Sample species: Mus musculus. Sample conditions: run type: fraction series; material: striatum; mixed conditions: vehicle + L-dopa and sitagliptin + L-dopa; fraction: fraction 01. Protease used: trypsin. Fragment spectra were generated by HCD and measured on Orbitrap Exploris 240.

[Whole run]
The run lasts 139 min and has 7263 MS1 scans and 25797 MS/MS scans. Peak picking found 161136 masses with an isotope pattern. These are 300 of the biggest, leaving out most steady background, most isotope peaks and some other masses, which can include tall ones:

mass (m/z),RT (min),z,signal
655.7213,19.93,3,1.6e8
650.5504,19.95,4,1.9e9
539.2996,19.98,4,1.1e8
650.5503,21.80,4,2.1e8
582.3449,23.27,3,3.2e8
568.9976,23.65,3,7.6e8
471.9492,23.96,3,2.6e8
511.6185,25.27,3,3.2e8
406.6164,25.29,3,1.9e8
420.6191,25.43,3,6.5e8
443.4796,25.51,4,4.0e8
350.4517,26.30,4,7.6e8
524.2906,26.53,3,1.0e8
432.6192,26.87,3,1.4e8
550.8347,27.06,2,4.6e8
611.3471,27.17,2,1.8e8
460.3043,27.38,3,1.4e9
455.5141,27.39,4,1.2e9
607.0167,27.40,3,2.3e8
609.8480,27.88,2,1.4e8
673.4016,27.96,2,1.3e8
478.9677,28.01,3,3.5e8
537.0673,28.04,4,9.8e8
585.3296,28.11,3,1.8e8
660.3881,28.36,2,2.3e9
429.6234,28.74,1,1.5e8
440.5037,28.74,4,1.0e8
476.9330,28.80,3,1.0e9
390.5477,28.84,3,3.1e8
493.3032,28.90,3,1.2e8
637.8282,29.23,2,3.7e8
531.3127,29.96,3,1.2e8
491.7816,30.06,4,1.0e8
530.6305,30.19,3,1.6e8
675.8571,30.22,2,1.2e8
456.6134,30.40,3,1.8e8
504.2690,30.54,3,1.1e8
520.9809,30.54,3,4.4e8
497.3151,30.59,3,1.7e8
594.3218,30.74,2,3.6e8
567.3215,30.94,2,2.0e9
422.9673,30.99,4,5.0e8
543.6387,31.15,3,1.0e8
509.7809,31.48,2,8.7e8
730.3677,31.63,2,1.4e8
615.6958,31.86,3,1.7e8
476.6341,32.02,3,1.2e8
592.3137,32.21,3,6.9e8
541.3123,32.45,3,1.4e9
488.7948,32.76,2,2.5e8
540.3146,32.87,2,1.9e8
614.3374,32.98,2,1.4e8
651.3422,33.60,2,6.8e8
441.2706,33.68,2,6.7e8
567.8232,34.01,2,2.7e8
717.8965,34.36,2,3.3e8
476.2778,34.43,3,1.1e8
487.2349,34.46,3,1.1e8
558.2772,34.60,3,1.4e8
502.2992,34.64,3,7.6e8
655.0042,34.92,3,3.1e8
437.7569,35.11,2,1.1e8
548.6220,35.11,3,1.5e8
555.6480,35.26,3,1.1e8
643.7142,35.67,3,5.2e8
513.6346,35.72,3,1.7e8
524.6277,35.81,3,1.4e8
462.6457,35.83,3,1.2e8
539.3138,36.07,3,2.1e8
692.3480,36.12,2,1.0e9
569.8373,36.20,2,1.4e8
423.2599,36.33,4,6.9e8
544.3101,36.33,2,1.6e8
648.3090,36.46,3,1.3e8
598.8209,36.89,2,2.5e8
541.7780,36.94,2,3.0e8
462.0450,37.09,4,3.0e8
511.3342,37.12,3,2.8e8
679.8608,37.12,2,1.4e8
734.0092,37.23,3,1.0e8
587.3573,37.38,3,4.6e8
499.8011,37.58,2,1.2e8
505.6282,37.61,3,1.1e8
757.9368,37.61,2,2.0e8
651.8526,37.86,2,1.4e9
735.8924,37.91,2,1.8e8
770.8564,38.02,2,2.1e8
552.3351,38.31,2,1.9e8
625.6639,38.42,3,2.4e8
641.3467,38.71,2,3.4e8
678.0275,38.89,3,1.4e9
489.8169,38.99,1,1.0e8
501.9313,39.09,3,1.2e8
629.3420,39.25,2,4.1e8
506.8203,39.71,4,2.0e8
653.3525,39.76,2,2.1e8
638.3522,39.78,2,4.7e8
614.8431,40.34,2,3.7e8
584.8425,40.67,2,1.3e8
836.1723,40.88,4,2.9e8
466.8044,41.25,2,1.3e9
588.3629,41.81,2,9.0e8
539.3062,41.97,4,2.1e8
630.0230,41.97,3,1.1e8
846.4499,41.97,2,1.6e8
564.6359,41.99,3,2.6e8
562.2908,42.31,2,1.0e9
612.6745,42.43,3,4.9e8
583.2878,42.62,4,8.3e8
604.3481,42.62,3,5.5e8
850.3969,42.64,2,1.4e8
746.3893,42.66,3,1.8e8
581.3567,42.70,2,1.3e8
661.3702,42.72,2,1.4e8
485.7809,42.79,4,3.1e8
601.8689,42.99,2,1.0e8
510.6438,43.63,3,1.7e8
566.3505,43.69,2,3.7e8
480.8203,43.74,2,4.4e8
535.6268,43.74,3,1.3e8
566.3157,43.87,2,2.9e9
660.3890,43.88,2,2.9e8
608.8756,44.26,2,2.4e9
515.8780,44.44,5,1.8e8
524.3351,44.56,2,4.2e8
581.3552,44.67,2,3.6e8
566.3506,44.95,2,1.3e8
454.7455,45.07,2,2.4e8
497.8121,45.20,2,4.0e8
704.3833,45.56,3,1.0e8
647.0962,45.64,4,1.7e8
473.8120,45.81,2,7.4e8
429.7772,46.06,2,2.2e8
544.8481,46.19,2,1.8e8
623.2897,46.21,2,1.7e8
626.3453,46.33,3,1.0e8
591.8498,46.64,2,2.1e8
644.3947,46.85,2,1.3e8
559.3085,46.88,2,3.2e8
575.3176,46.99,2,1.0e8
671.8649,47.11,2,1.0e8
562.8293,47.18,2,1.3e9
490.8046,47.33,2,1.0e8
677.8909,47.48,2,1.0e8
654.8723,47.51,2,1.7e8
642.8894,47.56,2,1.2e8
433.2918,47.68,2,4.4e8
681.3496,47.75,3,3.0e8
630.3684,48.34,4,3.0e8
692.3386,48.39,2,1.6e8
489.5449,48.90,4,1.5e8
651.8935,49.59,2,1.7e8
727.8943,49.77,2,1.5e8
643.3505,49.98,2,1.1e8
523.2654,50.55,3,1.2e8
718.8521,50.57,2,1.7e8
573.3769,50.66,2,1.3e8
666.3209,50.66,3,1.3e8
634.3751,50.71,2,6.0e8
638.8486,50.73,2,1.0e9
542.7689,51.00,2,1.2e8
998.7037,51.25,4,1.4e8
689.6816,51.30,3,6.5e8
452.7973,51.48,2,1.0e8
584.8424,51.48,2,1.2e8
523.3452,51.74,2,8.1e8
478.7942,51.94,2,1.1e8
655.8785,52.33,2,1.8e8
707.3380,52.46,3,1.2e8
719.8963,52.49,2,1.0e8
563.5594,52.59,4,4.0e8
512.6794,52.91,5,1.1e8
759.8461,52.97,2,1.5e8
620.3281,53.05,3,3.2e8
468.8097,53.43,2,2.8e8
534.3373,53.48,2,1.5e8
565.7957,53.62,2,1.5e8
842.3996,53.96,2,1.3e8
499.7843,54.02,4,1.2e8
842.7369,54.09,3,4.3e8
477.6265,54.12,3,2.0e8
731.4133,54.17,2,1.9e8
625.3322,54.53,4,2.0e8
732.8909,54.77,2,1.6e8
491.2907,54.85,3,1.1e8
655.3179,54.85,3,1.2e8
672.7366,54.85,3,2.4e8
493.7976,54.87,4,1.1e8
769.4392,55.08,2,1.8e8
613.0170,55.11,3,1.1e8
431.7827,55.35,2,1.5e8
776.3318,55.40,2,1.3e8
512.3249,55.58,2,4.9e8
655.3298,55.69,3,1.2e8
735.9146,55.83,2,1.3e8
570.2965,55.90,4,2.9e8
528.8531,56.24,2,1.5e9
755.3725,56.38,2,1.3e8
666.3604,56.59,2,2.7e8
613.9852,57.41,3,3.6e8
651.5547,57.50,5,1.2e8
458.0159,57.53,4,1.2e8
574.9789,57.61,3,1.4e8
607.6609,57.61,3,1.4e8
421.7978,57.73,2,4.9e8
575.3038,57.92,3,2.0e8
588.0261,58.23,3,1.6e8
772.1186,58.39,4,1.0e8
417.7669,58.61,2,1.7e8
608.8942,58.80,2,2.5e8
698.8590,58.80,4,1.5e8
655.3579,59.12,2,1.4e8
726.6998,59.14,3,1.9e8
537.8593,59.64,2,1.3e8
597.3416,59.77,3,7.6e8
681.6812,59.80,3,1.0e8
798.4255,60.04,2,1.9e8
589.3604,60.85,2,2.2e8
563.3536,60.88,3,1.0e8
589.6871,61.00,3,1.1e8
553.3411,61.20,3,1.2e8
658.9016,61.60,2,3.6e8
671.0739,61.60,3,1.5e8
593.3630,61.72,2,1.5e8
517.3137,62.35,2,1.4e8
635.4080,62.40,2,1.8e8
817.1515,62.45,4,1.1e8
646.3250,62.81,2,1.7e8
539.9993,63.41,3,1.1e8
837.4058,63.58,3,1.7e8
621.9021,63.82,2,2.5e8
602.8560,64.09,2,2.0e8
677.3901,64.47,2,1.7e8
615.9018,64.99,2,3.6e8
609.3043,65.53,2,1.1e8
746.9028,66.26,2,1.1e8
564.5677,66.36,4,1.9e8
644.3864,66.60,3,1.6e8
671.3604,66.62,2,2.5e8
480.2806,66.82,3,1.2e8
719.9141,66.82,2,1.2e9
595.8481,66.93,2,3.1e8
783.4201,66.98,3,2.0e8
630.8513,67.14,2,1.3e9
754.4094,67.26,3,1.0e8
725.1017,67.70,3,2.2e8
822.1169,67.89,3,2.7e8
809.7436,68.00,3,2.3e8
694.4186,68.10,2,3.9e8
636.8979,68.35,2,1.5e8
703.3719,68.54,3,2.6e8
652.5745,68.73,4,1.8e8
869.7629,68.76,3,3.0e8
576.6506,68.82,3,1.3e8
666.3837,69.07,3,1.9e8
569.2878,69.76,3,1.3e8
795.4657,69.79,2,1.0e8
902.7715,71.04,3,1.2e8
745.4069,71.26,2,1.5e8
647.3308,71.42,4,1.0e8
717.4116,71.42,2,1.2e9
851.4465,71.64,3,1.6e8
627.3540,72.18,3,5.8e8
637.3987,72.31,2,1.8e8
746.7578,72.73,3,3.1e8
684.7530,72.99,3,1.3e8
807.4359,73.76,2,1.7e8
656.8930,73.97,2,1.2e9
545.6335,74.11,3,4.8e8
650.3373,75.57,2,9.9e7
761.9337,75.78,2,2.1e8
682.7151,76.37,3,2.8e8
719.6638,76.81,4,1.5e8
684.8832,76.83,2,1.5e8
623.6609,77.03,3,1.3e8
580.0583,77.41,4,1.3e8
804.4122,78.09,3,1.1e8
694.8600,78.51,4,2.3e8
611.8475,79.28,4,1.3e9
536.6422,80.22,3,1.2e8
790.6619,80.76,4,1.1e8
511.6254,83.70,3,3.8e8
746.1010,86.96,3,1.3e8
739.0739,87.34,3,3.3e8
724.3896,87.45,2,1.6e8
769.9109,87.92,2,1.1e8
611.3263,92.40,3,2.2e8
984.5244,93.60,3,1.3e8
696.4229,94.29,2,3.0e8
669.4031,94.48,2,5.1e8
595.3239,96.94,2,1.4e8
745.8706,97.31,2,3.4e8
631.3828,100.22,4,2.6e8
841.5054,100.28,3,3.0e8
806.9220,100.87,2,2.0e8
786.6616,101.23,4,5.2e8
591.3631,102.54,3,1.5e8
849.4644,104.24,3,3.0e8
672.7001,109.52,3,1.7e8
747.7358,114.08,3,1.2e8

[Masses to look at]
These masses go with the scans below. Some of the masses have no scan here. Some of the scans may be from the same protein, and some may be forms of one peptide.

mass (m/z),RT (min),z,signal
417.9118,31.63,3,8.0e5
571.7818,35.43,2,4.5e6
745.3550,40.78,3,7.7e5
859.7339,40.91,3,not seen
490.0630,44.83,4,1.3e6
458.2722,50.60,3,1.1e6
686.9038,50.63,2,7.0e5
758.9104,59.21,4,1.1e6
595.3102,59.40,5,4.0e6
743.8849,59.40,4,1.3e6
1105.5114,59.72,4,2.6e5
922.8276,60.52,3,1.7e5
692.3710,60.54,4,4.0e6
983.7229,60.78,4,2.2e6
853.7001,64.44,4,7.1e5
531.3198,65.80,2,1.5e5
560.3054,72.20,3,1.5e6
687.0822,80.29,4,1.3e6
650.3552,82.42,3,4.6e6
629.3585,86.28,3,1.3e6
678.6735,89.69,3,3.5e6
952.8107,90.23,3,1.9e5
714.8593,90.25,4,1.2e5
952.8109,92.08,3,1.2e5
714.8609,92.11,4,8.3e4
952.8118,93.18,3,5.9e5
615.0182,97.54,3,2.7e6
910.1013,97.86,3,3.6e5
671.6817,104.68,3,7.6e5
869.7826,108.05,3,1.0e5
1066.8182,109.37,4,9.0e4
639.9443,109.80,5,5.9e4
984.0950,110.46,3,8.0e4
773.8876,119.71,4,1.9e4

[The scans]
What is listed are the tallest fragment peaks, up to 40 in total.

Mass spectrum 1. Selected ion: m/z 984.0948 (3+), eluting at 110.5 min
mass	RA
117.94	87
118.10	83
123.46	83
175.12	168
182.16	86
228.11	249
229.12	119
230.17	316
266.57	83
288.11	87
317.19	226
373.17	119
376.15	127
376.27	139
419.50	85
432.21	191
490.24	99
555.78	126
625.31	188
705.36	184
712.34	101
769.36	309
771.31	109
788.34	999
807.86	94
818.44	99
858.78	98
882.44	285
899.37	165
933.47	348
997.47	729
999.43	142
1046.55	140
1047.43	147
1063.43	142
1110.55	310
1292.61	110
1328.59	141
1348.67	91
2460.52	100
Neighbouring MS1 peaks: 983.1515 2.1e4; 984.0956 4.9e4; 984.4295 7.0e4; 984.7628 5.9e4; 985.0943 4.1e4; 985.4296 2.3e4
Top hit: (+229.16)-M(+15.99)FTSGIDLMDM(+15.99)ASELMQPSGDDAAR
Estimated confidence: 0.45
Also possible: (+229.16)-M(+15.99)FTSGIDLM(+15.99)DMASELMQPSGDDAAR 0.30; (+229.16)-M(+15.99)FTSGIDLMDMASELM(+15.99)QPSGDDAAR 0.10
Interpreted peaks for the first candidate:
- y1, 175.12
- int(ID), 229.12
- intact tag, 230.17
- int(ASE), 288.11
- y3, 317.19
- int(SGID), 373.17
- y4, 432.21
- b3, 625.31
- b5-CH4SO, 705.36
- b4, 712.34
- b5, 769.36
- y8-NH3, 771.31
- y8, 788.34
- b6, 882.44
- y9-NH3, 899.37
- b7-CH4SO, 933.47
- b7, 997.47
- b8-CH4SO, 1046.55
- y10, 1047.43
- b8, 1110.55
- b10-CH4SO, 1292.61

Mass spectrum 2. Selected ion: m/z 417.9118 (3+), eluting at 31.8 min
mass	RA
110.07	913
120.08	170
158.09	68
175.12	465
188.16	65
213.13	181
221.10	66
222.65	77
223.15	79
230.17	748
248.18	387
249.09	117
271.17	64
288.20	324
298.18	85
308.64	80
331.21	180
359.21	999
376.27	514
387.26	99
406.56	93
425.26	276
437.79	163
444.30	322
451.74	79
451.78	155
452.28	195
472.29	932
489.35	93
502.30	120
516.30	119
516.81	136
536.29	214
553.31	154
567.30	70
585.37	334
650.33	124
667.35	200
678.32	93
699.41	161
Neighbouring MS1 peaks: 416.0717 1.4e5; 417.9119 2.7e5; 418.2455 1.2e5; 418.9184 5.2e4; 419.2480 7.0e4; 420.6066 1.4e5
Top hit: (+229.16)-EILNQHLR
Estimated confidence: 0.99
Interpreted peaks:
- immonium H, 110.07
- y1-NH3, 158.09
- y1, 175.12
- y3²⁺, 213.13
- intact tag, 230.17
- y2-NH3, 271.17
- y2, 288.20
- a1, 331.21
- b1, 359.21
- y3, 425.26
- a2, 444.30
- b2, 472.29
- y4-NH3, 536.29
- y4, 553.31
- b3, 585.37
- y5-NH3, 650.33
- y5, 667.35
- b4, 699.41

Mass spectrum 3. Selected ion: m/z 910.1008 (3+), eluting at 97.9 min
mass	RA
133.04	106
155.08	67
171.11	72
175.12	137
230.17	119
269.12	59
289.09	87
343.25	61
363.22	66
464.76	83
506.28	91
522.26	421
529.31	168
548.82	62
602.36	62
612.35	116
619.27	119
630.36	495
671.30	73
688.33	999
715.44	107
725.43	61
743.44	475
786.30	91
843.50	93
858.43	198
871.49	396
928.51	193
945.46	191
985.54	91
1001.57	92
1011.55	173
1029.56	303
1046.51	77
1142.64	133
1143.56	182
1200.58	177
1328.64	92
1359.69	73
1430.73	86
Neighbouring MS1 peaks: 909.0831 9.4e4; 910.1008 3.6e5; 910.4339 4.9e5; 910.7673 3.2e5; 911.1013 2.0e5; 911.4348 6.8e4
Top hit: (+229.16)-LGETLQGTLC(+57.02)GAGPTSGLPS(+79.97)PSYR
Estimated confidence: 0.98
Interpreted peaks:
- immonium C(cam), 133.04
- int(GP), 155.08
- int(GL), 171.11
- y1, 175.12
- intact tag, 230.17
- int(C(+57.02)GA), 289.09
- b1, 343.25
- y4, 522.26
- b3, 529.31
- a4, 602.36
- b4-H2O, 612.35
- b4, 630.36
- y6-H3PO4, 688.33
- a5, 715.44
- b5-H2O, 725.43
- b5, 743.44
- y6, 786.30
- a6, 843.50
- y8-H3PO4, 858.43
- b6, 871.49
- b7, 928.51
- y9-H3PO4, 945.46
- a8, 1001.57
- b8-H2O, 1011.55
- b8, 1029.56
- y10-H3PO4, 1046.51
- b9, 1142.64
- y11-H3PO4, 1143.56
- y12-H3PO4, 1200.58
- y14-H3PO4, 1328.64
- b11, 1359.69
- b12, 1430.73

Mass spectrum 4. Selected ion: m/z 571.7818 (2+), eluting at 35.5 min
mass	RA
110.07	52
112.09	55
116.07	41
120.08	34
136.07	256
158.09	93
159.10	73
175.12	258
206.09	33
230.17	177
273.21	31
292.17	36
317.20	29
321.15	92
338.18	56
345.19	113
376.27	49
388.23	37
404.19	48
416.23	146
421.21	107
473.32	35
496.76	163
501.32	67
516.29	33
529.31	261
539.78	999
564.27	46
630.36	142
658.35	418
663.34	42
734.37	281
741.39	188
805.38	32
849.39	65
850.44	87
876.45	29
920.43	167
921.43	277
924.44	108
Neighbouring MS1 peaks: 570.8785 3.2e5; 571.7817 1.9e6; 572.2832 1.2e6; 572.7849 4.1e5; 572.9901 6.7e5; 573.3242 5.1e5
Top hit: (+229.16)-DALEM(+15.99)YR
Estimated confidence: 0.99
Interpreted peaks:
- immonium R-NH3, 112.09
- immonium Y, 136.07
- y1-NH3, 158.09
- y1, 175.12
- intact tag, 230.17
- a1, 317.20
- y2-NH3, 321.15
- y2, 338.18
- b1, 345.19
- a2, 388.23
- b2, 416.23
- y3-CH4SO, 421.21
- a3, 501.32
- b3, 529.31
- p-CH4SO²⁺, 539.78
- a4, 630.36
- b4, 658.35
- y5-CH4SO, 663.34
- y6-CH4SO, 734.37
- b5-CH4SO, 741.39
- b5, 805.38

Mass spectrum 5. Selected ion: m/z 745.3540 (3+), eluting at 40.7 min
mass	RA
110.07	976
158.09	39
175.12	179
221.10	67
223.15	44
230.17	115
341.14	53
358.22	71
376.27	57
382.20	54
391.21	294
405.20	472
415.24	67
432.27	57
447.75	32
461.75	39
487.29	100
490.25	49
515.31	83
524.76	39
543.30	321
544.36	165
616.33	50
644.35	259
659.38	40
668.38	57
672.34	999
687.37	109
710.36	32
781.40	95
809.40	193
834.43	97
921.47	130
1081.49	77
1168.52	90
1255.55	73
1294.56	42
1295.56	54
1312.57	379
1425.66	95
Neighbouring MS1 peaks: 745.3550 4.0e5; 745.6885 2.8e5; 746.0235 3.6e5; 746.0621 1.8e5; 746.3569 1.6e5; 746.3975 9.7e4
Top hit: (+229.16)-QGQEHIGSSC(+57.02)SFAEQALR
Estimated confidence: 0.99
Interpreted peaks:
- immonium H, 110.07
- y1-NH3, 158.09
- y1, 175.12
- intact tag, 230.17
- b1, 358.22
- b5²⁺, 405.20
- b2, 415.24
- b6²⁺, 461.75
- y4, 487.29
- b7²⁺, 490.25
- a3, 515.31
- b8-H2O²⁺, 524.76
- b3, 543.30
- y5, 616.33
- a4, 644.35
- b4, 672.34
- y6, 687.37
- a5, 781.40
- b5, 809.40
- y7, 834.43
- y8, 921.47
- y9, 1081.49
- y10, 1168.52
- y11, 1255.55
- y12-H2O, 1294.56
- y12-NH3, 1295.56
- y12, 1312.57
- y13, 1425.66

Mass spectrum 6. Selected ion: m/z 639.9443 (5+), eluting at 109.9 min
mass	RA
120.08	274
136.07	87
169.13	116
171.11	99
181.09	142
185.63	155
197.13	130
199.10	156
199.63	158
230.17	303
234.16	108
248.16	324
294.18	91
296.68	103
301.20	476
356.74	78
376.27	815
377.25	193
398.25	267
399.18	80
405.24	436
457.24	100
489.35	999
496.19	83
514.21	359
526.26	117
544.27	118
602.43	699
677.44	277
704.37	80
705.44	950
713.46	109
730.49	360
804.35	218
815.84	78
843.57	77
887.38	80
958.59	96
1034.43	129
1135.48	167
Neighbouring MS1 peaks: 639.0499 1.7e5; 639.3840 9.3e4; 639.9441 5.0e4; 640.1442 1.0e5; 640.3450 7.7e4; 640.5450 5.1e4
Top hit: (+229.16)-APPPLPPVYSMETETPTAEDIQLLK(+229.16)
Estimated confidence: 0.90
Interpreted peaks:
- immonium Y, 136.07
- int(PV-CO), 169.13
- int(TP-CO), 171.11
- int(TP-H2O), 181.09
- int(PV), 197.13
- int(TP), 199.10
- intact tag, 230.17
- int(PPV), 294.18
- b1, 301.20
- y1, 376.27
- b2, 398.25
- int(PTAE), 399.18
- int(PPPL), 405.24
- int(PPVY), 457.24
- y2, 489.35
- int(PTAED), 514.21
- int(PPVYS), 544.27
- y3, 602.43
- a5, 677.44
- b5, 705.44
- y4-NH3, 713.46
- y4, 730.49
- y5, 843.57
- y6, 958.59

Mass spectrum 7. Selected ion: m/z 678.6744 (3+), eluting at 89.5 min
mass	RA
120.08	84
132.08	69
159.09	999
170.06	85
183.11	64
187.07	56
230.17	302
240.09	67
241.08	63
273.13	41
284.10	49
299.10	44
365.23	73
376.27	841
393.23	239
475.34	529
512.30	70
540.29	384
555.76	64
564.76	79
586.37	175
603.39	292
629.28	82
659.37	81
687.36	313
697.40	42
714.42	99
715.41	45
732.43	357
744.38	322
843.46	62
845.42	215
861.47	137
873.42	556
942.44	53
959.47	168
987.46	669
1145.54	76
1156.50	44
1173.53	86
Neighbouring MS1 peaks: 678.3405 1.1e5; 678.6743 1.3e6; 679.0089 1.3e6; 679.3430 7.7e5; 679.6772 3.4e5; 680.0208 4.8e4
Top hit: (+229.16)-YFFGENWEEQVK(+229.16)
Estimated confidence: 0.99
Interpreted peaks:
- immonium F, 120.08
- immonium W, 159.09
- int(GE), 187.07
- intact tag, 230.17
- a1, 365.23
- y1, 376.27
- b1, 393.23
- y2, 475.34
- a2, 512.30
- b2, 540.29
- y3-NH3, 586.37
- y3, 603.39
- a3, 659.37
- b3, 687.36
- y4-H2O, 714.42
- y4-NH3, 715.41
- y4, 732.43
- b4, 744.38
- y5-H2O, 843.46
- a5, 845.42
- y5, 861.47
- b5, 873.42
- a6, 959.47
- b6, 987.46
- a7, 1145.54
- b7, 1173.53

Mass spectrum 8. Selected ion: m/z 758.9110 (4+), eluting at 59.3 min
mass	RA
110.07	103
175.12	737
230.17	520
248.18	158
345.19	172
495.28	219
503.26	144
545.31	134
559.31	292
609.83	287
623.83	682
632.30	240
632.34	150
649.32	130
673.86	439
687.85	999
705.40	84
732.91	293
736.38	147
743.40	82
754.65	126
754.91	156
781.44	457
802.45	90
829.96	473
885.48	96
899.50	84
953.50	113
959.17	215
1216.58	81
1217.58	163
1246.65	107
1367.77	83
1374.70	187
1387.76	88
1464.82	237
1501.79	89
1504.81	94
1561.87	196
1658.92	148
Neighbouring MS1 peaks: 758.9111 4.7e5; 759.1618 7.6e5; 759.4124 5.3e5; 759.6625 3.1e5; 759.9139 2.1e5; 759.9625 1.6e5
Top hit: (+229.16)-DSAEK(+229.16)QEQPPPSYK(+229.16)PLFLDR
Estimated confidence: 0.99
Interpreted peaks:
- y1, 175.12
- intact tag, 230.17
- b1, 345.19
- b5²⁺, 495.28
- b3, 503.26
- b6²⁺, 559.31
- b7²⁺, 623.83
- b4, 632.30
- b8²⁺, 687.85
- int(PSYK(+229.16)), 705.40
- y10²⁺, 732.91
- b9²⁺, 736.38
- y6-NH3, 743.40
- p-NH3⁴⁺, 754.65
- p-NH3⁴⁺ 13C, 754.91
- y11²⁺, 781.44
- int(PPSYK(+229.16)), 802.45
- y12²⁺, 829.96
- y13-NH3²⁺, 885.48
- int(PPPSYK(+229.16)), 899.50
- b19³⁺, 953.50
- b7, 1246.65
- y9, 1367.77
- b8, 1374.70
- y10, 1464.82
- y11, 1561.87
- y12, 1658.92

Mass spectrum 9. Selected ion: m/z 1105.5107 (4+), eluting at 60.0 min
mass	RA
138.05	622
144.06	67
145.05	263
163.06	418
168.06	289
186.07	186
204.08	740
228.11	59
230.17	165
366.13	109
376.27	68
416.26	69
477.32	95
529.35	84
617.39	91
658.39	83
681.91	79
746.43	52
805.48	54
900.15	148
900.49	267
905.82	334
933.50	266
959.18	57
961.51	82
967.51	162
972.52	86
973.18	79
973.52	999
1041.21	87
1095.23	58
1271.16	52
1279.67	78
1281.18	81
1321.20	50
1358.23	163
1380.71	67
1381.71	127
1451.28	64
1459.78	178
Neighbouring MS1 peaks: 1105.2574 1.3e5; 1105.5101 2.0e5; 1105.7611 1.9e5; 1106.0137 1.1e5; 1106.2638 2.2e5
Top hit: (+229.16)-SVLENTTSYEEAK(+229.16)NTLTK(+229.16) carrying about 1703 Da of N-glycan of unsettled composition, taking the precursor as the M+1 isotope peak
Estimated confidence: 0.90
Interpreted peaks:
- oxonium HexNAc fragment, 138.05
- oxonium HexNAc fragment, 144.06
- oxonium HexNAc-2H2O, 168.06
- oxonium HexNAc-H2O, 186.07
- oxonium HexNAc, 204.08
- intact tag, 230.17
- oxonium HexHexNAc, 366.13
- y1, 376.27
- b2, 416.26
- y2, 477.32
- b3, 529.35
- y7²⁺, 617.39
- b4, 658.39
- y8²⁺, 681.91
- y9²⁺, 746.43
- y5, 805.48
- Y0³⁺, 905.82
- y13²⁺, 972.52
- Y1³⁺, 973.52
- Y2³⁺, 1041.21
- Y3³⁺, 1095.23
- Y0²⁺, 1358.23
- Y1²⁺, 1459.78

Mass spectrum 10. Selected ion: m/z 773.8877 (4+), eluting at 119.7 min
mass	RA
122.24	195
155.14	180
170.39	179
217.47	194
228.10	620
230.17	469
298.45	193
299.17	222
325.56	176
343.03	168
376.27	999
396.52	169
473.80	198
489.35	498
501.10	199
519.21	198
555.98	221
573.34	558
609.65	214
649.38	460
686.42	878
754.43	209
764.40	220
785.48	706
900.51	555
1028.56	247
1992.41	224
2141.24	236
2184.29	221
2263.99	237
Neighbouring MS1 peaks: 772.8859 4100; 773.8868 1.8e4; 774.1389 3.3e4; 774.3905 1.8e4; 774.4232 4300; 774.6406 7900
Top hit: (+229.16)-ITEIVN(+0.98)QLNALSSLDEDQDDC(+57.02)IK(+229.16)
Estimated confidence: 0.90
Interpreted peaks:
- intact tag, 230.17
- int(LNA), 299.17
- y1, 376.27
- y2, 489.35
- b3, 573.34
- y3, 649.38
- b4, 686.42
- y4, 764.40
- b5, 785.48
- b6, 900.51
- b7, 1028.56

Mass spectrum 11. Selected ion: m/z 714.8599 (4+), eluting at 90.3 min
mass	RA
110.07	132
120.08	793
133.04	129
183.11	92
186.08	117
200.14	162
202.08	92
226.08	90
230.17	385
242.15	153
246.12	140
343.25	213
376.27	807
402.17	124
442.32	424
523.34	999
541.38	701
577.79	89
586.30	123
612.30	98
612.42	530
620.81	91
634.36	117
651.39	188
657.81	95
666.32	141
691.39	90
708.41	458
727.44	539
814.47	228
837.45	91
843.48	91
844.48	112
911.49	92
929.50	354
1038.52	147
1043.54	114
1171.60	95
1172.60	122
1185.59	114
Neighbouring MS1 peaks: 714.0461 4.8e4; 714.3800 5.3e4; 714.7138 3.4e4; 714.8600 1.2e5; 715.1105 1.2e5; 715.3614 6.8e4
Top hit: (+229.16)-IVVADSN(+0.98)NQC(+57.02)IQVFSNEGQFK(+229.16)
Estimated confidence: 0.98
Interpreted peaks:
- immonium F, 120.08
- immonium C(cam), 133.04
- int(GQ), 186.08
- int(SN), 202.08
- intact tag, 230.17
- int(IQ), 242.15
- b1, 343.25
- y1, 376.27
- int(QC(+57.02)I), 402.17
- b2, 442.32
- y2, 523.34
- b3, 541.38
- b4, 612.42
- y3-NH3, 634.36
- y3, 651.39
- y4-NH3, 691.39
- y4, 708.41
- b5, 727.44
- b6, 814.47
- y5, 837.45
- b7-H2O, 911.49
- b7, 929.50
- y7, 1038.52
- b8, 1043.54
- b9, 1171.60
- b9 13C, 1172.60
- y8, 1185.59

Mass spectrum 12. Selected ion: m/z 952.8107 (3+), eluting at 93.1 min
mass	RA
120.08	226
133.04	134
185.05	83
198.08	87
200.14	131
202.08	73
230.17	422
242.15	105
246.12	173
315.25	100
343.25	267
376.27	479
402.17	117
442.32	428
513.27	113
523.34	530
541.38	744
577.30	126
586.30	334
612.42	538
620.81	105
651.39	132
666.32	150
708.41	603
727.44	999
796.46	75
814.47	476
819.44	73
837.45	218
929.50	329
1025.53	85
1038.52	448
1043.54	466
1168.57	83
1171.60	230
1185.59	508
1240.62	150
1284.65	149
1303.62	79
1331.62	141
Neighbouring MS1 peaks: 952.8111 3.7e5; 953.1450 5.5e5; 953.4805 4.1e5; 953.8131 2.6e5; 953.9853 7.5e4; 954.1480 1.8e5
The same neutral mass as scan 11, at another charge, but 3 min later. Recurring here: that scan's b9, y1, y2, y3, y4, y5, y7 and y8.
Top hit: (+229.16)-IVVADSN(+0.98)NQC(+57.02)IQVFSNEGQFK(+229.16)
Estimated confidence: 0.95
Also possible: (+229.16)-IVVADSNN(+0.98)QC(+57.02)IQVFSNEGQFK(+229.16) 0.05
Interpreted peaks for the first candidate:
- immonium F, 120.08
- immonium C(cam), 133.04
- int(SN), 202.08
- intact tag, 230.17
- int(IQ), 242.15
- a1, 315.25
- b1, 343.25
- y1, 376.27
- int(QC(+57.02)I), 402.17
- b2, 442.32
- y2, 523.34
- b3, 541.38
- b4, 612.42
- y3, 651.39
- y4, 708.41
- b5, 727.44
- b6-H2O, 796.46
- b6, 814.47
- y5-H2O, 819.44
- y5, 837.45
- b7, 929.50
- b8-H2O, 1025.53
- y7, 1038.52
- b8, 1043.54
- y8-NH3, 1168.57
- b9, 1171.60
- y8, 1185.59
- y9, 1284.65
- a10, 1303.62
- b10, 1331.62

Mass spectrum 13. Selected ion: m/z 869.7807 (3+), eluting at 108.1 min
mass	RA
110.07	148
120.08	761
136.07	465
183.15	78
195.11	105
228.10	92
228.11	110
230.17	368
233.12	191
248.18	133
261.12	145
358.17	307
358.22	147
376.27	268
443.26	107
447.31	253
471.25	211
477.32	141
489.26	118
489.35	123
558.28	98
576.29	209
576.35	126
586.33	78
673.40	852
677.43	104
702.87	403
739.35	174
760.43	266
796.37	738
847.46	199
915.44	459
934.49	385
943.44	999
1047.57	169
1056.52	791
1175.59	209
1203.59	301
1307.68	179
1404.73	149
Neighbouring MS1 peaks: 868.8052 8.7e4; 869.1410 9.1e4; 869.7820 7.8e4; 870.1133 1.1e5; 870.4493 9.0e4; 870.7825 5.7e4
Top hit: (+229.16)-QMSYGFLFPPYLSSSPEAK(+229.16)
Estimated confidence: 0.99
Interpreted peaks:
- immonium F, 120.08
- immonium Y, 136.07
- int(PP), 195.11
- intact tag, 230.17
- int(PY-CO), 233.12
- int(PY), 261.12
- int(PPY), 358.17
- b1, 358.22
- y1, 376.27
- y2, 447.31
- b2-H2O, 471.25
- b2, 489.26
- b3-H2O, 558.28
- b3, 576.29
- y3, 576.35
- y4, 673.40
- y11²⁺, 702.87
- b4, 739.35
- y5, 760.43
- b5, 796.37
- y6, 847.46
- a6, 915.44
- y7, 934.49
- b6, 943.44
- y8, 1047.57
- b7, 1056.52
- a8, 1175.59
- b8, 1203.59
- y10, 1307.68
- y11, 1404.73

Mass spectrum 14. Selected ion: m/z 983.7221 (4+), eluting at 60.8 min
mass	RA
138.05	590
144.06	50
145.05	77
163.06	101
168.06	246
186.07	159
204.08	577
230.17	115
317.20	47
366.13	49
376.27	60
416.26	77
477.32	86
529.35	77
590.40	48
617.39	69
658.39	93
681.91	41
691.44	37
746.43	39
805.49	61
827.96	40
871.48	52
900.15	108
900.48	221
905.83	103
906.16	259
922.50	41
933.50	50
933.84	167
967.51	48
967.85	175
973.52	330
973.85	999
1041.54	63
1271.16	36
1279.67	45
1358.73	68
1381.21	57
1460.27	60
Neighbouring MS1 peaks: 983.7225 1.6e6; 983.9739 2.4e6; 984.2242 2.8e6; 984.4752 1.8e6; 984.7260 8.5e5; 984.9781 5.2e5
Top hit: (+229.16)-SVLENTTSYEEAK(+229.16)NTLTK(+229.16) with an N-glycan of about 1216 Da, composition not settled
Estimated confidence: 0.90
Interpreted peaks:
- oxonium HexNAc fragment, 138.05
- oxonium HexNAc fragment, 144.06
- oxonium HexNAc-2H2O, 168.06
- oxonium HexNAc-H2O, 186.07
- oxonium HexNAc, 204.08
- intact tag, 230.17
- b1, 317.20
- oxonium HexHexNAc, 366.13
- y1, 376.27
- b2, 416.26
- y2, 477.32
- b3, 529.35
- y3, 590.40
- y7²⁺, 617.39
- b4, 658.39
- y8²⁺, 681.91
- y4, 691.44
- y9²⁺, 746.43
- y5, 805.49
- y10²⁺, 827.96
- y11²⁺, 871.48
- Y0³⁺, 905.83
- Y0³⁺ 13C, 906.16
- Y1³⁺, 973.52
- Y1³⁺ 13C, 973.85

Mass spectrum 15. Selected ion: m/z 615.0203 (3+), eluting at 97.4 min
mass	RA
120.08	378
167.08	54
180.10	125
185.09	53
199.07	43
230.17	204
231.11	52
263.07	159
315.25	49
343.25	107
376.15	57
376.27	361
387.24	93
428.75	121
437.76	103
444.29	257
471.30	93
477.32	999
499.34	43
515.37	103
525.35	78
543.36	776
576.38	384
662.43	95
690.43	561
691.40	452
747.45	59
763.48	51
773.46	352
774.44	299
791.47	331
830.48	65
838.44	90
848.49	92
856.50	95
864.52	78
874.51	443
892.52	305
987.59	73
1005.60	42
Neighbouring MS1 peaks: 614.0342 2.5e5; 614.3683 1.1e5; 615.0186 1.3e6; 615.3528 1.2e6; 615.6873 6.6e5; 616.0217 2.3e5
Top hit: (+229.16)-LTVFTTLM(+15.99)DVTK(+229.16)
Estimated confidence: 0.99
Interpreted peaks:
- immonium F, 120.08
- intact tag, 230.17
- int(M(+15.99)D), 263.07
- a1, 315.25
- b1, 343.25
- int(LM(+15.99)D), 376.15
- y1, 376.27
- b2, 444.29
- y2, 477.32
- a3, 515.37
- b3-H2O, 525.35
- b3, 543.36
- y3, 576.38
- a4, 662.43
- b4, 690.43
- y4, 691.40
- a5, 763.48
- b5-H2O, 773.46
- y5-CH4SO, 774.44
- b5, 791.47
- y5, 838.44
- a6, 864.52
- b6-H2O, 874.51
- b6, 892.52
- b7-H2O, 987.59
- b7, 1005.60

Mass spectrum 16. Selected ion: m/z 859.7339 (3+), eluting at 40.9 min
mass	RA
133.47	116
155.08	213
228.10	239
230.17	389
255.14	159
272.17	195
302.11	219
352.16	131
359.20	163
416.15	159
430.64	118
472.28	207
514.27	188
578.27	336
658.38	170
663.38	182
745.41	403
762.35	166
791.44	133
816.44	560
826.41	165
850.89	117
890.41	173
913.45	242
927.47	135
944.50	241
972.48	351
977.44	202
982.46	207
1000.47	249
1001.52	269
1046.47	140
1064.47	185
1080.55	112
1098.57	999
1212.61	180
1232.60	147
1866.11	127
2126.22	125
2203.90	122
Top hit: (+229.16)-M(+15.99)NSPSQSSPGM(+15.99)NPGQASSVLSPR
Estimated confidence: 0.99
Interpreted peaks:
- int(PG), 155.08
- intact tag, 230.17
- y2-NH3, 255.14
- y2, 272.17
- int(PGM(+15.99)), 302.11
- y3, 359.20
- int(PGM(+15.99)N), 416.15
- y4, 472.28
- b3-CH4SO, 514.27
- b3, 578.27
- y6, 658.38
- y7, 745.41
- b5, 762.35
- y8, 816.44
- b6-CH4SO, 826.41
- b6, 890.41
- b7-CH4SO, 913.45
- y9-NH3, 927.47
- y9, 944.50
- b7, 977.44
- b8-CH4SO, 1000.47
- y10, 1001.52
- b8, 1064.47
- y11, 1098.57
- y12, 1212.61

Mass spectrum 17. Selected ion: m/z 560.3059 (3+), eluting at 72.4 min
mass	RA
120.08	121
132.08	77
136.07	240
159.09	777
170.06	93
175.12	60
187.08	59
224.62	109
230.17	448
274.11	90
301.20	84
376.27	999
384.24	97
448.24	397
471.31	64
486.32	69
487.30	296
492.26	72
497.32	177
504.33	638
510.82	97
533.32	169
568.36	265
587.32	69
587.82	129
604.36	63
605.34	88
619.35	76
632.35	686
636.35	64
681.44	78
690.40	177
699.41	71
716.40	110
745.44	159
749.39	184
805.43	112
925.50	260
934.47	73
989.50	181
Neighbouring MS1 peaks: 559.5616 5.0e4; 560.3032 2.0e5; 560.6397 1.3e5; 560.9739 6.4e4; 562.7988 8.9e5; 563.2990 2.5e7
Top hit: (+229.16)-AM(+15.99)LAIEDWQK(+229.16)
Estimated confidence: 0.99
Interpreted peaks:
- immonium W, 159.09
- intact tag, 230.17
- b1, 301.20
- y1, 376.27
- b2-CH4SO, 384.24
- b2, 448.24
- y2-H2O, 486.32
- y2-NH3, 487.30
- b3-CH4SO, 497.32
- y2, 504.33
- a3, 533.32
- b4-CH4SO, 568.36
- a4, 604.36
- b4, 632.35
- b5-CH4SO, 681.44
- y3, 690.40
- b5, 745.44
- y4, 805.43
- b7-CH4SO, 925.50
- y5, 934.47
- b7, 989.50

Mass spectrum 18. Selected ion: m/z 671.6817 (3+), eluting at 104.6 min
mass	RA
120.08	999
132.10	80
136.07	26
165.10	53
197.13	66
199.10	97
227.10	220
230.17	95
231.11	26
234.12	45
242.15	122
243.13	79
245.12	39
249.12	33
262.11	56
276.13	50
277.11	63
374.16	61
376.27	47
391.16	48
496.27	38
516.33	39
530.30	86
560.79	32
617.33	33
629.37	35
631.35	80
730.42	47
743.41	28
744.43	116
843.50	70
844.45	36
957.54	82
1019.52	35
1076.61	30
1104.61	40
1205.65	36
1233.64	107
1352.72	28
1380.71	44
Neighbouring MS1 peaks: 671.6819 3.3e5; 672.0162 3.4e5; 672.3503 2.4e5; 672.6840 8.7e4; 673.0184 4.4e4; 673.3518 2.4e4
Top hit: LTGK(+229.16)DVNFEFPEFQL
Estimated confidence: 0.99
Interpreted peaks:
- immonium F, 120.08
- y1, 132.10
- b2-H2O, 197.13
- int(PE-CO), 199.10
- int(PE), 227.10
- intact tag, 230.17
- int(NF-CO), 234.12
- y2-H2O, 242.15
- y2-NH3, 243.13
- int(FP), 245.12
- int(FE-CO), 249.12
- int(NF), 262.11
- int(FQ), 276.13
- int(FE), 277.11
- int(EFP), 374.16
- int(NFE), 391.16
- int(TGK(+229.16)), 516.33
- int(GK(+229.16)D), 530.30
- b9²⁺, 617.33
- int(GK(+229.16)DV), 629.37
- int(TGK(+229.16)D), 631.35
- b5, 744.43
- b6, 843.50
- b7, 957.54
- a8, 1076.61
- b8, 1104.61
- a9, 1205.65
- b9, 1233.64
- a10, 1352.72
- b10, 1380.71

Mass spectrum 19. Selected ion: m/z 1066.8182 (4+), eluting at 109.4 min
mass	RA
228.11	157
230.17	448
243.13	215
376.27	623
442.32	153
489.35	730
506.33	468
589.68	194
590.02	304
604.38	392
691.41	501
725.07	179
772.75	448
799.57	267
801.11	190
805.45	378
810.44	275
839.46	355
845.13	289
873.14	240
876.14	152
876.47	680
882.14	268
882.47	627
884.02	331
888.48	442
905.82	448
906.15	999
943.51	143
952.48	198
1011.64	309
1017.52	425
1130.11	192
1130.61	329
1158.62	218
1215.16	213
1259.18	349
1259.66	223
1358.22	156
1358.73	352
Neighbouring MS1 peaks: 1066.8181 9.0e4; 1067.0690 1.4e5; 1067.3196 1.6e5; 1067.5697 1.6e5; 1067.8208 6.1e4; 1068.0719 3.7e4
Top hit: (+229.16)-IVK(+229.16)PN(+0.98)GEK(+229.16)PDEFESGISQALLELEM(+15.99)NSDLK(+229.16)
Estimated confidence: 0.98
Interpreted peaks:
- intact tag, 230.17
- int(LE), 243.13
- y1, 376.27
- b2, 442.32
- y2, 489.35
- b5²⁺, 506.33
- b10³⁺, 589.68
- b10³⁺ 13C, 590.02
- y3, 604.38
- y4, 691.41
- b15³⁺, 772.75
- b3, 799.57
- y5, 805.45
- b16³⁺, 810.44
- b17³⁺, 839.46
- b18³⁺, 882.14
- b18³⁺ 13C, 882.47
- b10²⁺, 884.02
- y6-CH4SO, 888.48
- b19³⁺, 905.82
- b19³⁺ 13C, 906.15
- b20³⁺, 943.51
- y6, 952.48
- b5, 1011.64
- y7-CH4SO, 1017.52
- b14²⁺, 1130.11
- y8-CH4SO, 1130.61
- b15²⁺, 1158.62
- b16²⁺, 1215.16
- y9-CH4SO, 1259.66
- b19²⁺, 1358.22
- b19²⁺ 13C, 1358.73

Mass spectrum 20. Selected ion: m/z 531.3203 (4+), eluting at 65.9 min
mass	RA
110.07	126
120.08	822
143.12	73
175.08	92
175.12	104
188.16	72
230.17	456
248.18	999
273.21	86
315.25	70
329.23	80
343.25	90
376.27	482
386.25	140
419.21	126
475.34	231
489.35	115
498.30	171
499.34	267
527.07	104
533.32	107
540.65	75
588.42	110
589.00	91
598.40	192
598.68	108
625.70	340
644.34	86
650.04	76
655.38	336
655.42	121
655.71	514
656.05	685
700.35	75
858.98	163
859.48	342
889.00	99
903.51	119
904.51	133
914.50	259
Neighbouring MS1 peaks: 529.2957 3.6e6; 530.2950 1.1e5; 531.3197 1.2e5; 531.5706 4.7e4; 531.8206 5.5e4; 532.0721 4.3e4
Top hit: no peptide assigned

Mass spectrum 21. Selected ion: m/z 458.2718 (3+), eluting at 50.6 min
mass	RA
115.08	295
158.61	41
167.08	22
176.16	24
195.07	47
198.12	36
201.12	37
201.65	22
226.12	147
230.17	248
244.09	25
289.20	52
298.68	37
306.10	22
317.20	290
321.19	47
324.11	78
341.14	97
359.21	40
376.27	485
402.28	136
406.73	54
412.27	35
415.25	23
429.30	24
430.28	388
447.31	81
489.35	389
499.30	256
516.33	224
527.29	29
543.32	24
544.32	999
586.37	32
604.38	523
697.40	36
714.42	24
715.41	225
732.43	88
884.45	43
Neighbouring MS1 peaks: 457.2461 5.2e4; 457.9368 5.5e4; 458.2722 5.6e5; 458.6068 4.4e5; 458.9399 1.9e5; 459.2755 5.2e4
Top hit: (+229.16)-SLNPQDIK(+229.16)
Estimated confidence: 0.99
Interpreted peaks:
- int(PQ-CO), 198.12
- int(PQ), 226.12
- intact tag, 230.17
- int(QD), 244.09
- a1, 289.20
- b1, 317.20
- int(PQD), 341.14
- y1, 376.27
- a2, 402.28
- y5-NH3²⁺, 406.73
- b2-H2O, 412.27
- y5²⁺, 415.25
- b2, 430.28
- y2, 489.35
- a3, 516.33
- b3-NH3, 527.29
- b3, 544.32
- y3-H2O, 586.37
- y3, 604.38
- y4-H2O, 714.42
- y4-NH3, 715.41
- y4, 732.43
- b6, 884.45

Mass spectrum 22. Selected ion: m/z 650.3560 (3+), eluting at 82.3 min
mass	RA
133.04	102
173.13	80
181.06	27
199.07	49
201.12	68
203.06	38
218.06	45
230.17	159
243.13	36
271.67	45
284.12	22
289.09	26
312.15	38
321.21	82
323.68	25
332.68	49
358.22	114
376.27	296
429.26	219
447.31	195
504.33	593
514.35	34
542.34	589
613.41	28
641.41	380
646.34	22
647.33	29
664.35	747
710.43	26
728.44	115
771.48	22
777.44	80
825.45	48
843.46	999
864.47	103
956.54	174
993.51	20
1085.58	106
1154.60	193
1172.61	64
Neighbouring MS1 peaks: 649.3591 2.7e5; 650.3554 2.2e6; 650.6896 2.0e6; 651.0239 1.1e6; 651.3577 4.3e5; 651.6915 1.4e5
Top hit: (+229.16)-QALVSDLESIC(+57.02)GAK(+229.16)
Estimated confidence: 0.99
Interpreted peaks:
- immonium C(cam), 133.04
- int(SI-CO), 173.13
- int(SI), 201.12
- int(SD), 203.06
- int(C(+57.02)G), 218.06
- intact tag, 230.17
- int(LE), 243.13
- int(C(+57.02)GA), 289.09
- y4²⁺, 332.68
- b1, 358.22
- y1, 376.27
- b2, 429.26
- y2, 447.31
- y3, 504.33
- a3, 514.35
- b3, 542.34
- a4, 613.41
- b4, 641.41
- y4-H2O, 646.34
- y4-NH3, 647.33
- y4, 664.35
- b5-H2O, 710.43
- b5, 728.44
- y5, 777.44
- b6-H2O, 825.45
- b6, 843.46
- y6, 864.47
- b7, 956.54
- y7, 993.51
- b8, 1085.58
- b9-H2O, 1154.60
- b9, 1172.61

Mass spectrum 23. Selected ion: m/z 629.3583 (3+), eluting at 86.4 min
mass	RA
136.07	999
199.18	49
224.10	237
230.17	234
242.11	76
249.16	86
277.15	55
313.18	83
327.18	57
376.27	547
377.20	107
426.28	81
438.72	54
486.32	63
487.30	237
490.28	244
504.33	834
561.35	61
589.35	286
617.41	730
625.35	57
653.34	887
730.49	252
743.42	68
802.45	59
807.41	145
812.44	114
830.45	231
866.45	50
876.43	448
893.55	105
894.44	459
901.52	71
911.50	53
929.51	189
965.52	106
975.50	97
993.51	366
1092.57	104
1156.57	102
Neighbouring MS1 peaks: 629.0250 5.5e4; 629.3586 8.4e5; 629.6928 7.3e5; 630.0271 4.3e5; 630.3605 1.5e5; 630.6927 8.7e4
Top hit: (+229.16)-M(+15.99)LYPGSVYLLQK(+229.16)
Estimated confidence: 0.99
Interpreted peaks:
- immonium Y, 136.07
- int(PGS-H2O), 224.10
- intact tag, 230.17
- int(PGS), 242.11
- int(LY-CO), 249.16
- int(LY), 277.15
- y1, 376.27
- b1, 377.20
- b2-CH4SO, 426.28
- y2-H2O, 486.32
- y2-NH3, 487.30
- b2, 490.28
- y2, 504.33
- b3-CH4SO, 589.35
- y3, 617.41
- a3, 625.35
- b3, 653.34
- y4, 730.49
- b5-CH4SO, 743.42
- b5, 807.41
- b6-CH4SO, 830.45
- a6, 866.45
- b6-H2O, 876.43
- y5, 893.55
- b6, 894.44
- b7-CH4SO, 929.51
- a7, 965.52
- b7-H2O, 975.50
- b7, 993.51
- b8-CH4SO, 1092.57
- b8, 1156.57

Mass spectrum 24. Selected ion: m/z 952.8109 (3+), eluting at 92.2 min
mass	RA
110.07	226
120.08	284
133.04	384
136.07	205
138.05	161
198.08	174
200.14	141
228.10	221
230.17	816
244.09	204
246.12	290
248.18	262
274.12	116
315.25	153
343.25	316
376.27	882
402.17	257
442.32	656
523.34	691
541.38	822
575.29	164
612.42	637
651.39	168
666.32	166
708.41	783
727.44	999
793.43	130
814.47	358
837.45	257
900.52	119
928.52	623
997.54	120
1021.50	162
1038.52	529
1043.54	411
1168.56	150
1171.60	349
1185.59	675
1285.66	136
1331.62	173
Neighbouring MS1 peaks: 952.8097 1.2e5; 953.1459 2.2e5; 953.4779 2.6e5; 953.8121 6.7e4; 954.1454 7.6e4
Same neutral mass as scan 11, in a different charge state, but 2 min later. A modification may sit on another residue here, which would move the fragments between the two sites. Recurring here: that scan's b9, y1, y2, y3, y4, y5, y7 and y8.
Top hit: (+229.16)-IVVADSNN(+0.98)QC(+57.02)IQVFSNEGQFK(+229.16)
Estimated confidence: 0.98
Interpreted peaks:
- immonium F, 120.08
- immonium C(cam), 133.04
- intact tag, 230.17
- int(N(+0.98)Q), 244.09
- int(C(+57.02)I-CO), 246.12
- int(C(+57.02)I), 274.12
- a1, 315.25
- b1, 343.25
- y1, 376.27
- int(QC(+57.02)I), 402.17
- b2, 442.32
- y2, 523.34
- b3, 541.38
- b4, 612.42
- y3, 651.39
- y4, 708.41
- b5, 727.44
- b6, 814.47
- y5, 837.45
- a7, 900.52
- b7, 928.52
- y7-NH3, 1021.50
- y7, 1038.52
- b8, 1043.54
- y8-NH3, 1168.56
- b9, 1171.60
- y8, 1185.59
- b10, 1331.62

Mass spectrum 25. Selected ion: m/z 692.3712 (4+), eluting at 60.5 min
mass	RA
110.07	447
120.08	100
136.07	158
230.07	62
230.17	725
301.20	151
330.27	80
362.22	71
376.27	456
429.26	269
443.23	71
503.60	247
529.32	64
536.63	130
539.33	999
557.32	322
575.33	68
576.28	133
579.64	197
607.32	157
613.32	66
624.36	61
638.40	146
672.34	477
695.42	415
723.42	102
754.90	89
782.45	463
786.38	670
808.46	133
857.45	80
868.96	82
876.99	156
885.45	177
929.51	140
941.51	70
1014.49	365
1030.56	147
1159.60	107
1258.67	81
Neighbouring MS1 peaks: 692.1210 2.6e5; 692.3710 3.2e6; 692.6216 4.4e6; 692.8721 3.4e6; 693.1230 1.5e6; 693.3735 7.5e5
Top hit: (+229.16)-AQQN(+0.98)NVEHK(+229.16)VETFSGVYK(+229.16)
Estimated confidence: 0.95
Interpreted peaks:
- immonium H, 110.07
- immonium F, 120.08
- immonium Y, 136.07
- int(N(+0.98)N), 230.07
- intact tag, 230.17
- b1, 301.20
- y1, 376.27
- b2, 429.26
- b9³⁺, 503.60
- a3, 529.32
- b10³⁺, 536.63
- y2, 539.33
- b3, 557.32
- b8²⁺, 576.28
- b11³⁺, 579.64
- b12³⁺, 613.32
- int(EHK(+229.16)), 624.36
- y3, 638.40
- b4, 672.34
- y4, 695.42
- int(VEHK(+229.16)), 723.42
- b9²⁺, 754.90
- y5, 782.45
- b5, 786.38
- y10²⁺, 808.46
- a6, 857.45
- b11²⁺, 868.96
- y11²⁺, 876.99
- b6, 885.45
- y6, 929.51
- y12²⁺, 941.51
- b7, 1014.49
- y7, 1030.56
- y8, 1159.60
- y9, 1258.67

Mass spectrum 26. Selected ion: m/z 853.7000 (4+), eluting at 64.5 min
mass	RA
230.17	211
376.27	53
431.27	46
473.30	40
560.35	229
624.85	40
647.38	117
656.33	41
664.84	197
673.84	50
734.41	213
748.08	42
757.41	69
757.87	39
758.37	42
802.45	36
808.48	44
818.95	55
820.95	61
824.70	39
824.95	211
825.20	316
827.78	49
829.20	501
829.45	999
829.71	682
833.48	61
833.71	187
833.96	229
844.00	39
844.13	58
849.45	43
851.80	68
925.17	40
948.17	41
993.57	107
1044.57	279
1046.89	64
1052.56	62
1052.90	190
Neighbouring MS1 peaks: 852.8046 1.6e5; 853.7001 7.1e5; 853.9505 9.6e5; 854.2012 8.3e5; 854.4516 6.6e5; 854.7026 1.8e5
Top hit: (+229.16)-SRS(+79.97)LEC(+57.02)RLDGELAITK(+229.16)PNVSSPSK(+229.16)
Estimated confidence: 0.55
Also possible: (+229.16)-S(+79.97)RSLEC(+57.02)RLDGELAITK(+229.16)PNVSSPSK(+229.16) 0.10
Interpreted peaks for the first candidate:
- intact tag, 230.17
- y1, 376.27
- b2, 473.30
- y3, 560.35
- y4, 647.38
- b9-H3PO4²⁺, 664.84
- y5, 734.41
- b11-H3PO4²⁺, 757.87
- b11-H3PO4²⁺ 13C, 758.37
- y11²⁺, 808.48
- p-H3PO4⁴⁺, 829.20
- p-H3PO4⁴⁺ 13C, 829.45
- p-H3PO4⁴⁺ 13C2, 829.71
- y6, 833.48
- y12²⁺, 844.00
- y19³⁺, 844.13
- p-NH3⁴⁺, 849.45
- y15²⁺, 993.57
- y8, 1044.57

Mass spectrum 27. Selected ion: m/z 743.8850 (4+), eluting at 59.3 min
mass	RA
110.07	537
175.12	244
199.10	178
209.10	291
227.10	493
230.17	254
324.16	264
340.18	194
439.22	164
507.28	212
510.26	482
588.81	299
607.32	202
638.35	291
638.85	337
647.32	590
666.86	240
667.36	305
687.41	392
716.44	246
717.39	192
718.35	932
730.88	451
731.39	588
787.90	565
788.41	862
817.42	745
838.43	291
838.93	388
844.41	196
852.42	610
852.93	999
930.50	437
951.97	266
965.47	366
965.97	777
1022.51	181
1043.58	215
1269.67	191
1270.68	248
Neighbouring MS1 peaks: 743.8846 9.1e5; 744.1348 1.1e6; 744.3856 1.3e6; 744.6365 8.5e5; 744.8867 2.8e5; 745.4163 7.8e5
Top hit: (+229.16)-YVDRIHYVGQNEPELLVAHAYTR
Estimated confidence: 0.99
Interpreted peaks:
- immonium H, 110.07
- y1, 175.12
- int(EP-CO), 199.10
- int(AH), 209.10
- int(EP), 227.10
- intact tag, 230.17
- y5²⁺, 324.16
- int(PEL), 340.18
- y3, 439.22
- b6²⁺, 507.28
- y4, 510.26
- b7²⁺, 588.81
- b3, 607.32
- b8²⁺, 638.35
- b8²⁺ 13C, 638.85
- y5, 647.32
- b9²⁺, 666.86
- b9²⁺ 13C, 667.36
- y6, 718.35
- b10²⁺, 730.88
- b10²⁺ 13C, 731.39
- b11²⁺, 787.90
- b11²⁺ 13C, 788.41
- y7, 817.42
- b12²⁺, 852.42
- b12²⁺ 13C, 852.93
- y8, 930.50
- b14²⁺, 965.47
- b14²⁺ 13C, 965.97
- y9, 1043.58
- y11, 1269.67
- y11 13C, 1270.68

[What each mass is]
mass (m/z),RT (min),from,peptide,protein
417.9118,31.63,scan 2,(+229.16)-EILNQHLR,Ncoa2
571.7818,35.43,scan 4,(+229.16)-DALEM(+15.99)YR,Dgki
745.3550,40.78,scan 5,(+229.16)-QGQEHIGSSC(+57.02)SFAEQALR,Trim3
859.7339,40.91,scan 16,(+229.16)-M(+15.99)NSPSQSSPGM(+15.99)NPGQASSVLSPR,Ncoa2
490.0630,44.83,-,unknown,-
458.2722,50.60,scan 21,(+229.16)-SLNPQDIK(+229.16),Ehbp1
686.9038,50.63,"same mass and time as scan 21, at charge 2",(+229.16)-SLNPQDIK(+229.16),Ehbp1
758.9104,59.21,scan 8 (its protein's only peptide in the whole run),(+229.16)-DSAEK(+229.16)QEQPPPSYK(+229.16)PLFLDR,Prr7 (rests on one peptide)
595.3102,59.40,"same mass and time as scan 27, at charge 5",(+229.16)-YVDRIHYVGQNEPELLVAHAYTR,Hmox2
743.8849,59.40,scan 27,(+229.16)-YVDRIHYVGQNEPELLVAHAYTR,Hmox2
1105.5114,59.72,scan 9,"(+229.16)-SVLENTTSYEEAK(+229.16)NTLTK(+229.16) carrying about 1703 Da of N-glycan of unsettled composition, taking the precursor as the M+1 isotope peak",Asah1
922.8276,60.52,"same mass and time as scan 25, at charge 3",(+229.16)-AQQN(+0.98)NVEHK(+229.16)VETFSGVYK(+229.16),Rps7
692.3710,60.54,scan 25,(+229.16)-AQQN(+0.98)NVEHK(+229.16)VETFSGVYK(+229.16),Rps7
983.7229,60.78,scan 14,"(+229.16)-SVLENTTSYEEAK(+229.16)NTLTK(+229.16) with an N-glycan of about 1216 Da, composition not settled",Asah1
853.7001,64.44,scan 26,(+229.16)-SRS(+79.97)LEC(+57.02)RLDGELAITK(+229.16)PNVSSPSK(+229.16) (uncertain),"Ehbp1, if the peptide is right"
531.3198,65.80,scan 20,unknown,-
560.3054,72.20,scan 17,(+229.16)-AM(+15.99)LAIEDWQK(+229.16),Ehbp1
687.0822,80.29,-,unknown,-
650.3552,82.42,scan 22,(+229.16)-QALVSDLESIC(+57.02)GAK(+229.16),Trim3
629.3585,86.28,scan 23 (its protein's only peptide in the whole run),(+229.16)-M(+15.99)LYPGSVYLLQK(+229.16),Abhd16a (rests on one peptide)
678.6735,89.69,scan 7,(+229.16)-YFFGENWEEQVK(+229.16),Hmox2
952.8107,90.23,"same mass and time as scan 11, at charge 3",(+229.16)-IVVADSN(+0.98)NQC(+57.02)IQVFSNEGQFK(+229.16),Trim3
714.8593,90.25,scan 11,(+229.16)-IVVADSN(+0.98)NQC(+57.02)IQVFSNEGQFK(+229.16),Trim3
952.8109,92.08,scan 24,(+229.16)-IVVADSNN(+0.98)QC(+57.02)IQVFSNEGQFK(+229.16),Trim3
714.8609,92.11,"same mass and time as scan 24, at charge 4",(+229.16)-IVVADSNN(+0.98)QC(+57.02)IQVFSNEGQFK(+229.16),Trim3
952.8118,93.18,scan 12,(+229.16)-IVVADSN(+0.98)NQC(+57.02)IQVFSNEGQFK(+229.16) (site uncertain),Trim3
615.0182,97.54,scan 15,(+229.16)-LTVFTTLM(+15.99)DVTK(+229.16),Asah1
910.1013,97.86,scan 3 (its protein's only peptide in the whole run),(+229.16)-LGETLQGTLC(+57.02)GAGPTSGLPS(+79.97)PSYR,Lyst (rests on one peptide)
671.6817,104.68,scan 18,LTGK(+229.16)DVNFEFPEFQL,Rps7
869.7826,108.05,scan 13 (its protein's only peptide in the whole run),(+229.16)-QMSYGFLFPPYLSSSPEAK(+229.16),Enpp2 (rests on one peptide)
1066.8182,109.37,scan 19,(+229.16)-IVK(+229.16)PN(+0.98)GEK(+229.16)PDEFESGISQALLELEM(+15.99)NSDLK(+229.16),Rps7
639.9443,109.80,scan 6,(+229.16)-APPPLPPVYSMETETPTAEDIQLLK(+229.16),Ppp2r5d
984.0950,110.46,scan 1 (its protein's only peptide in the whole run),(+229.16)-M(+15.99)FTSGIDLMDM(+15.99)ASELMQPSGDDAAR (site uncertain),Ech1 (rests on one peptide)
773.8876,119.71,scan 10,(+229.16)-ITEIVN(+0.98)QLNALSSLDEDQDDC(+57.02)IK(+229.16),Ehbp1

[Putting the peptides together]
- Scans 2 and 16: 2 peptides of Nuclear receptor coactivator 2 (Ncoa2, Q61026). These scans cover residues 467-489 and 1241-1248 of its 1462 residues.
- Scans 5, 11, 12, 22 and 24: 3 peptides of Tripartite motif-containing protein 3 (Trim3, Q9R1R2). These scans cover residues 217-230, 243-260 and 500-520 of its 744 residues.
- Scans 7 and 27: 2 peptides of Heme oxygenase 2 (Hmox2, O70252). These scans cover residues 114-125 and 133-155 of its 315 residues.
- Scans 9, 14 and 15: 2 peptides of Acid ceramidase (Asah1, Q9WV54). These scans cover residues 254-271 and 366-377 of its 394 residues.
- Scans 10, 17 and 21: 3 peptides of EH domain-binding protein 1 (Ehbp1, Q69ZW3). These scans cover residues 210-232, 504-511 and 1158-1167 of its 1231 residues. Scan 26 may belong here too.
- Scans 18, 19 and 25: 3 peptides of Small ribosomal subunit protein eS7 (Rps7, P62082). These scans cover residues 8-37, 161-178 and 180-194 of its 194 residues.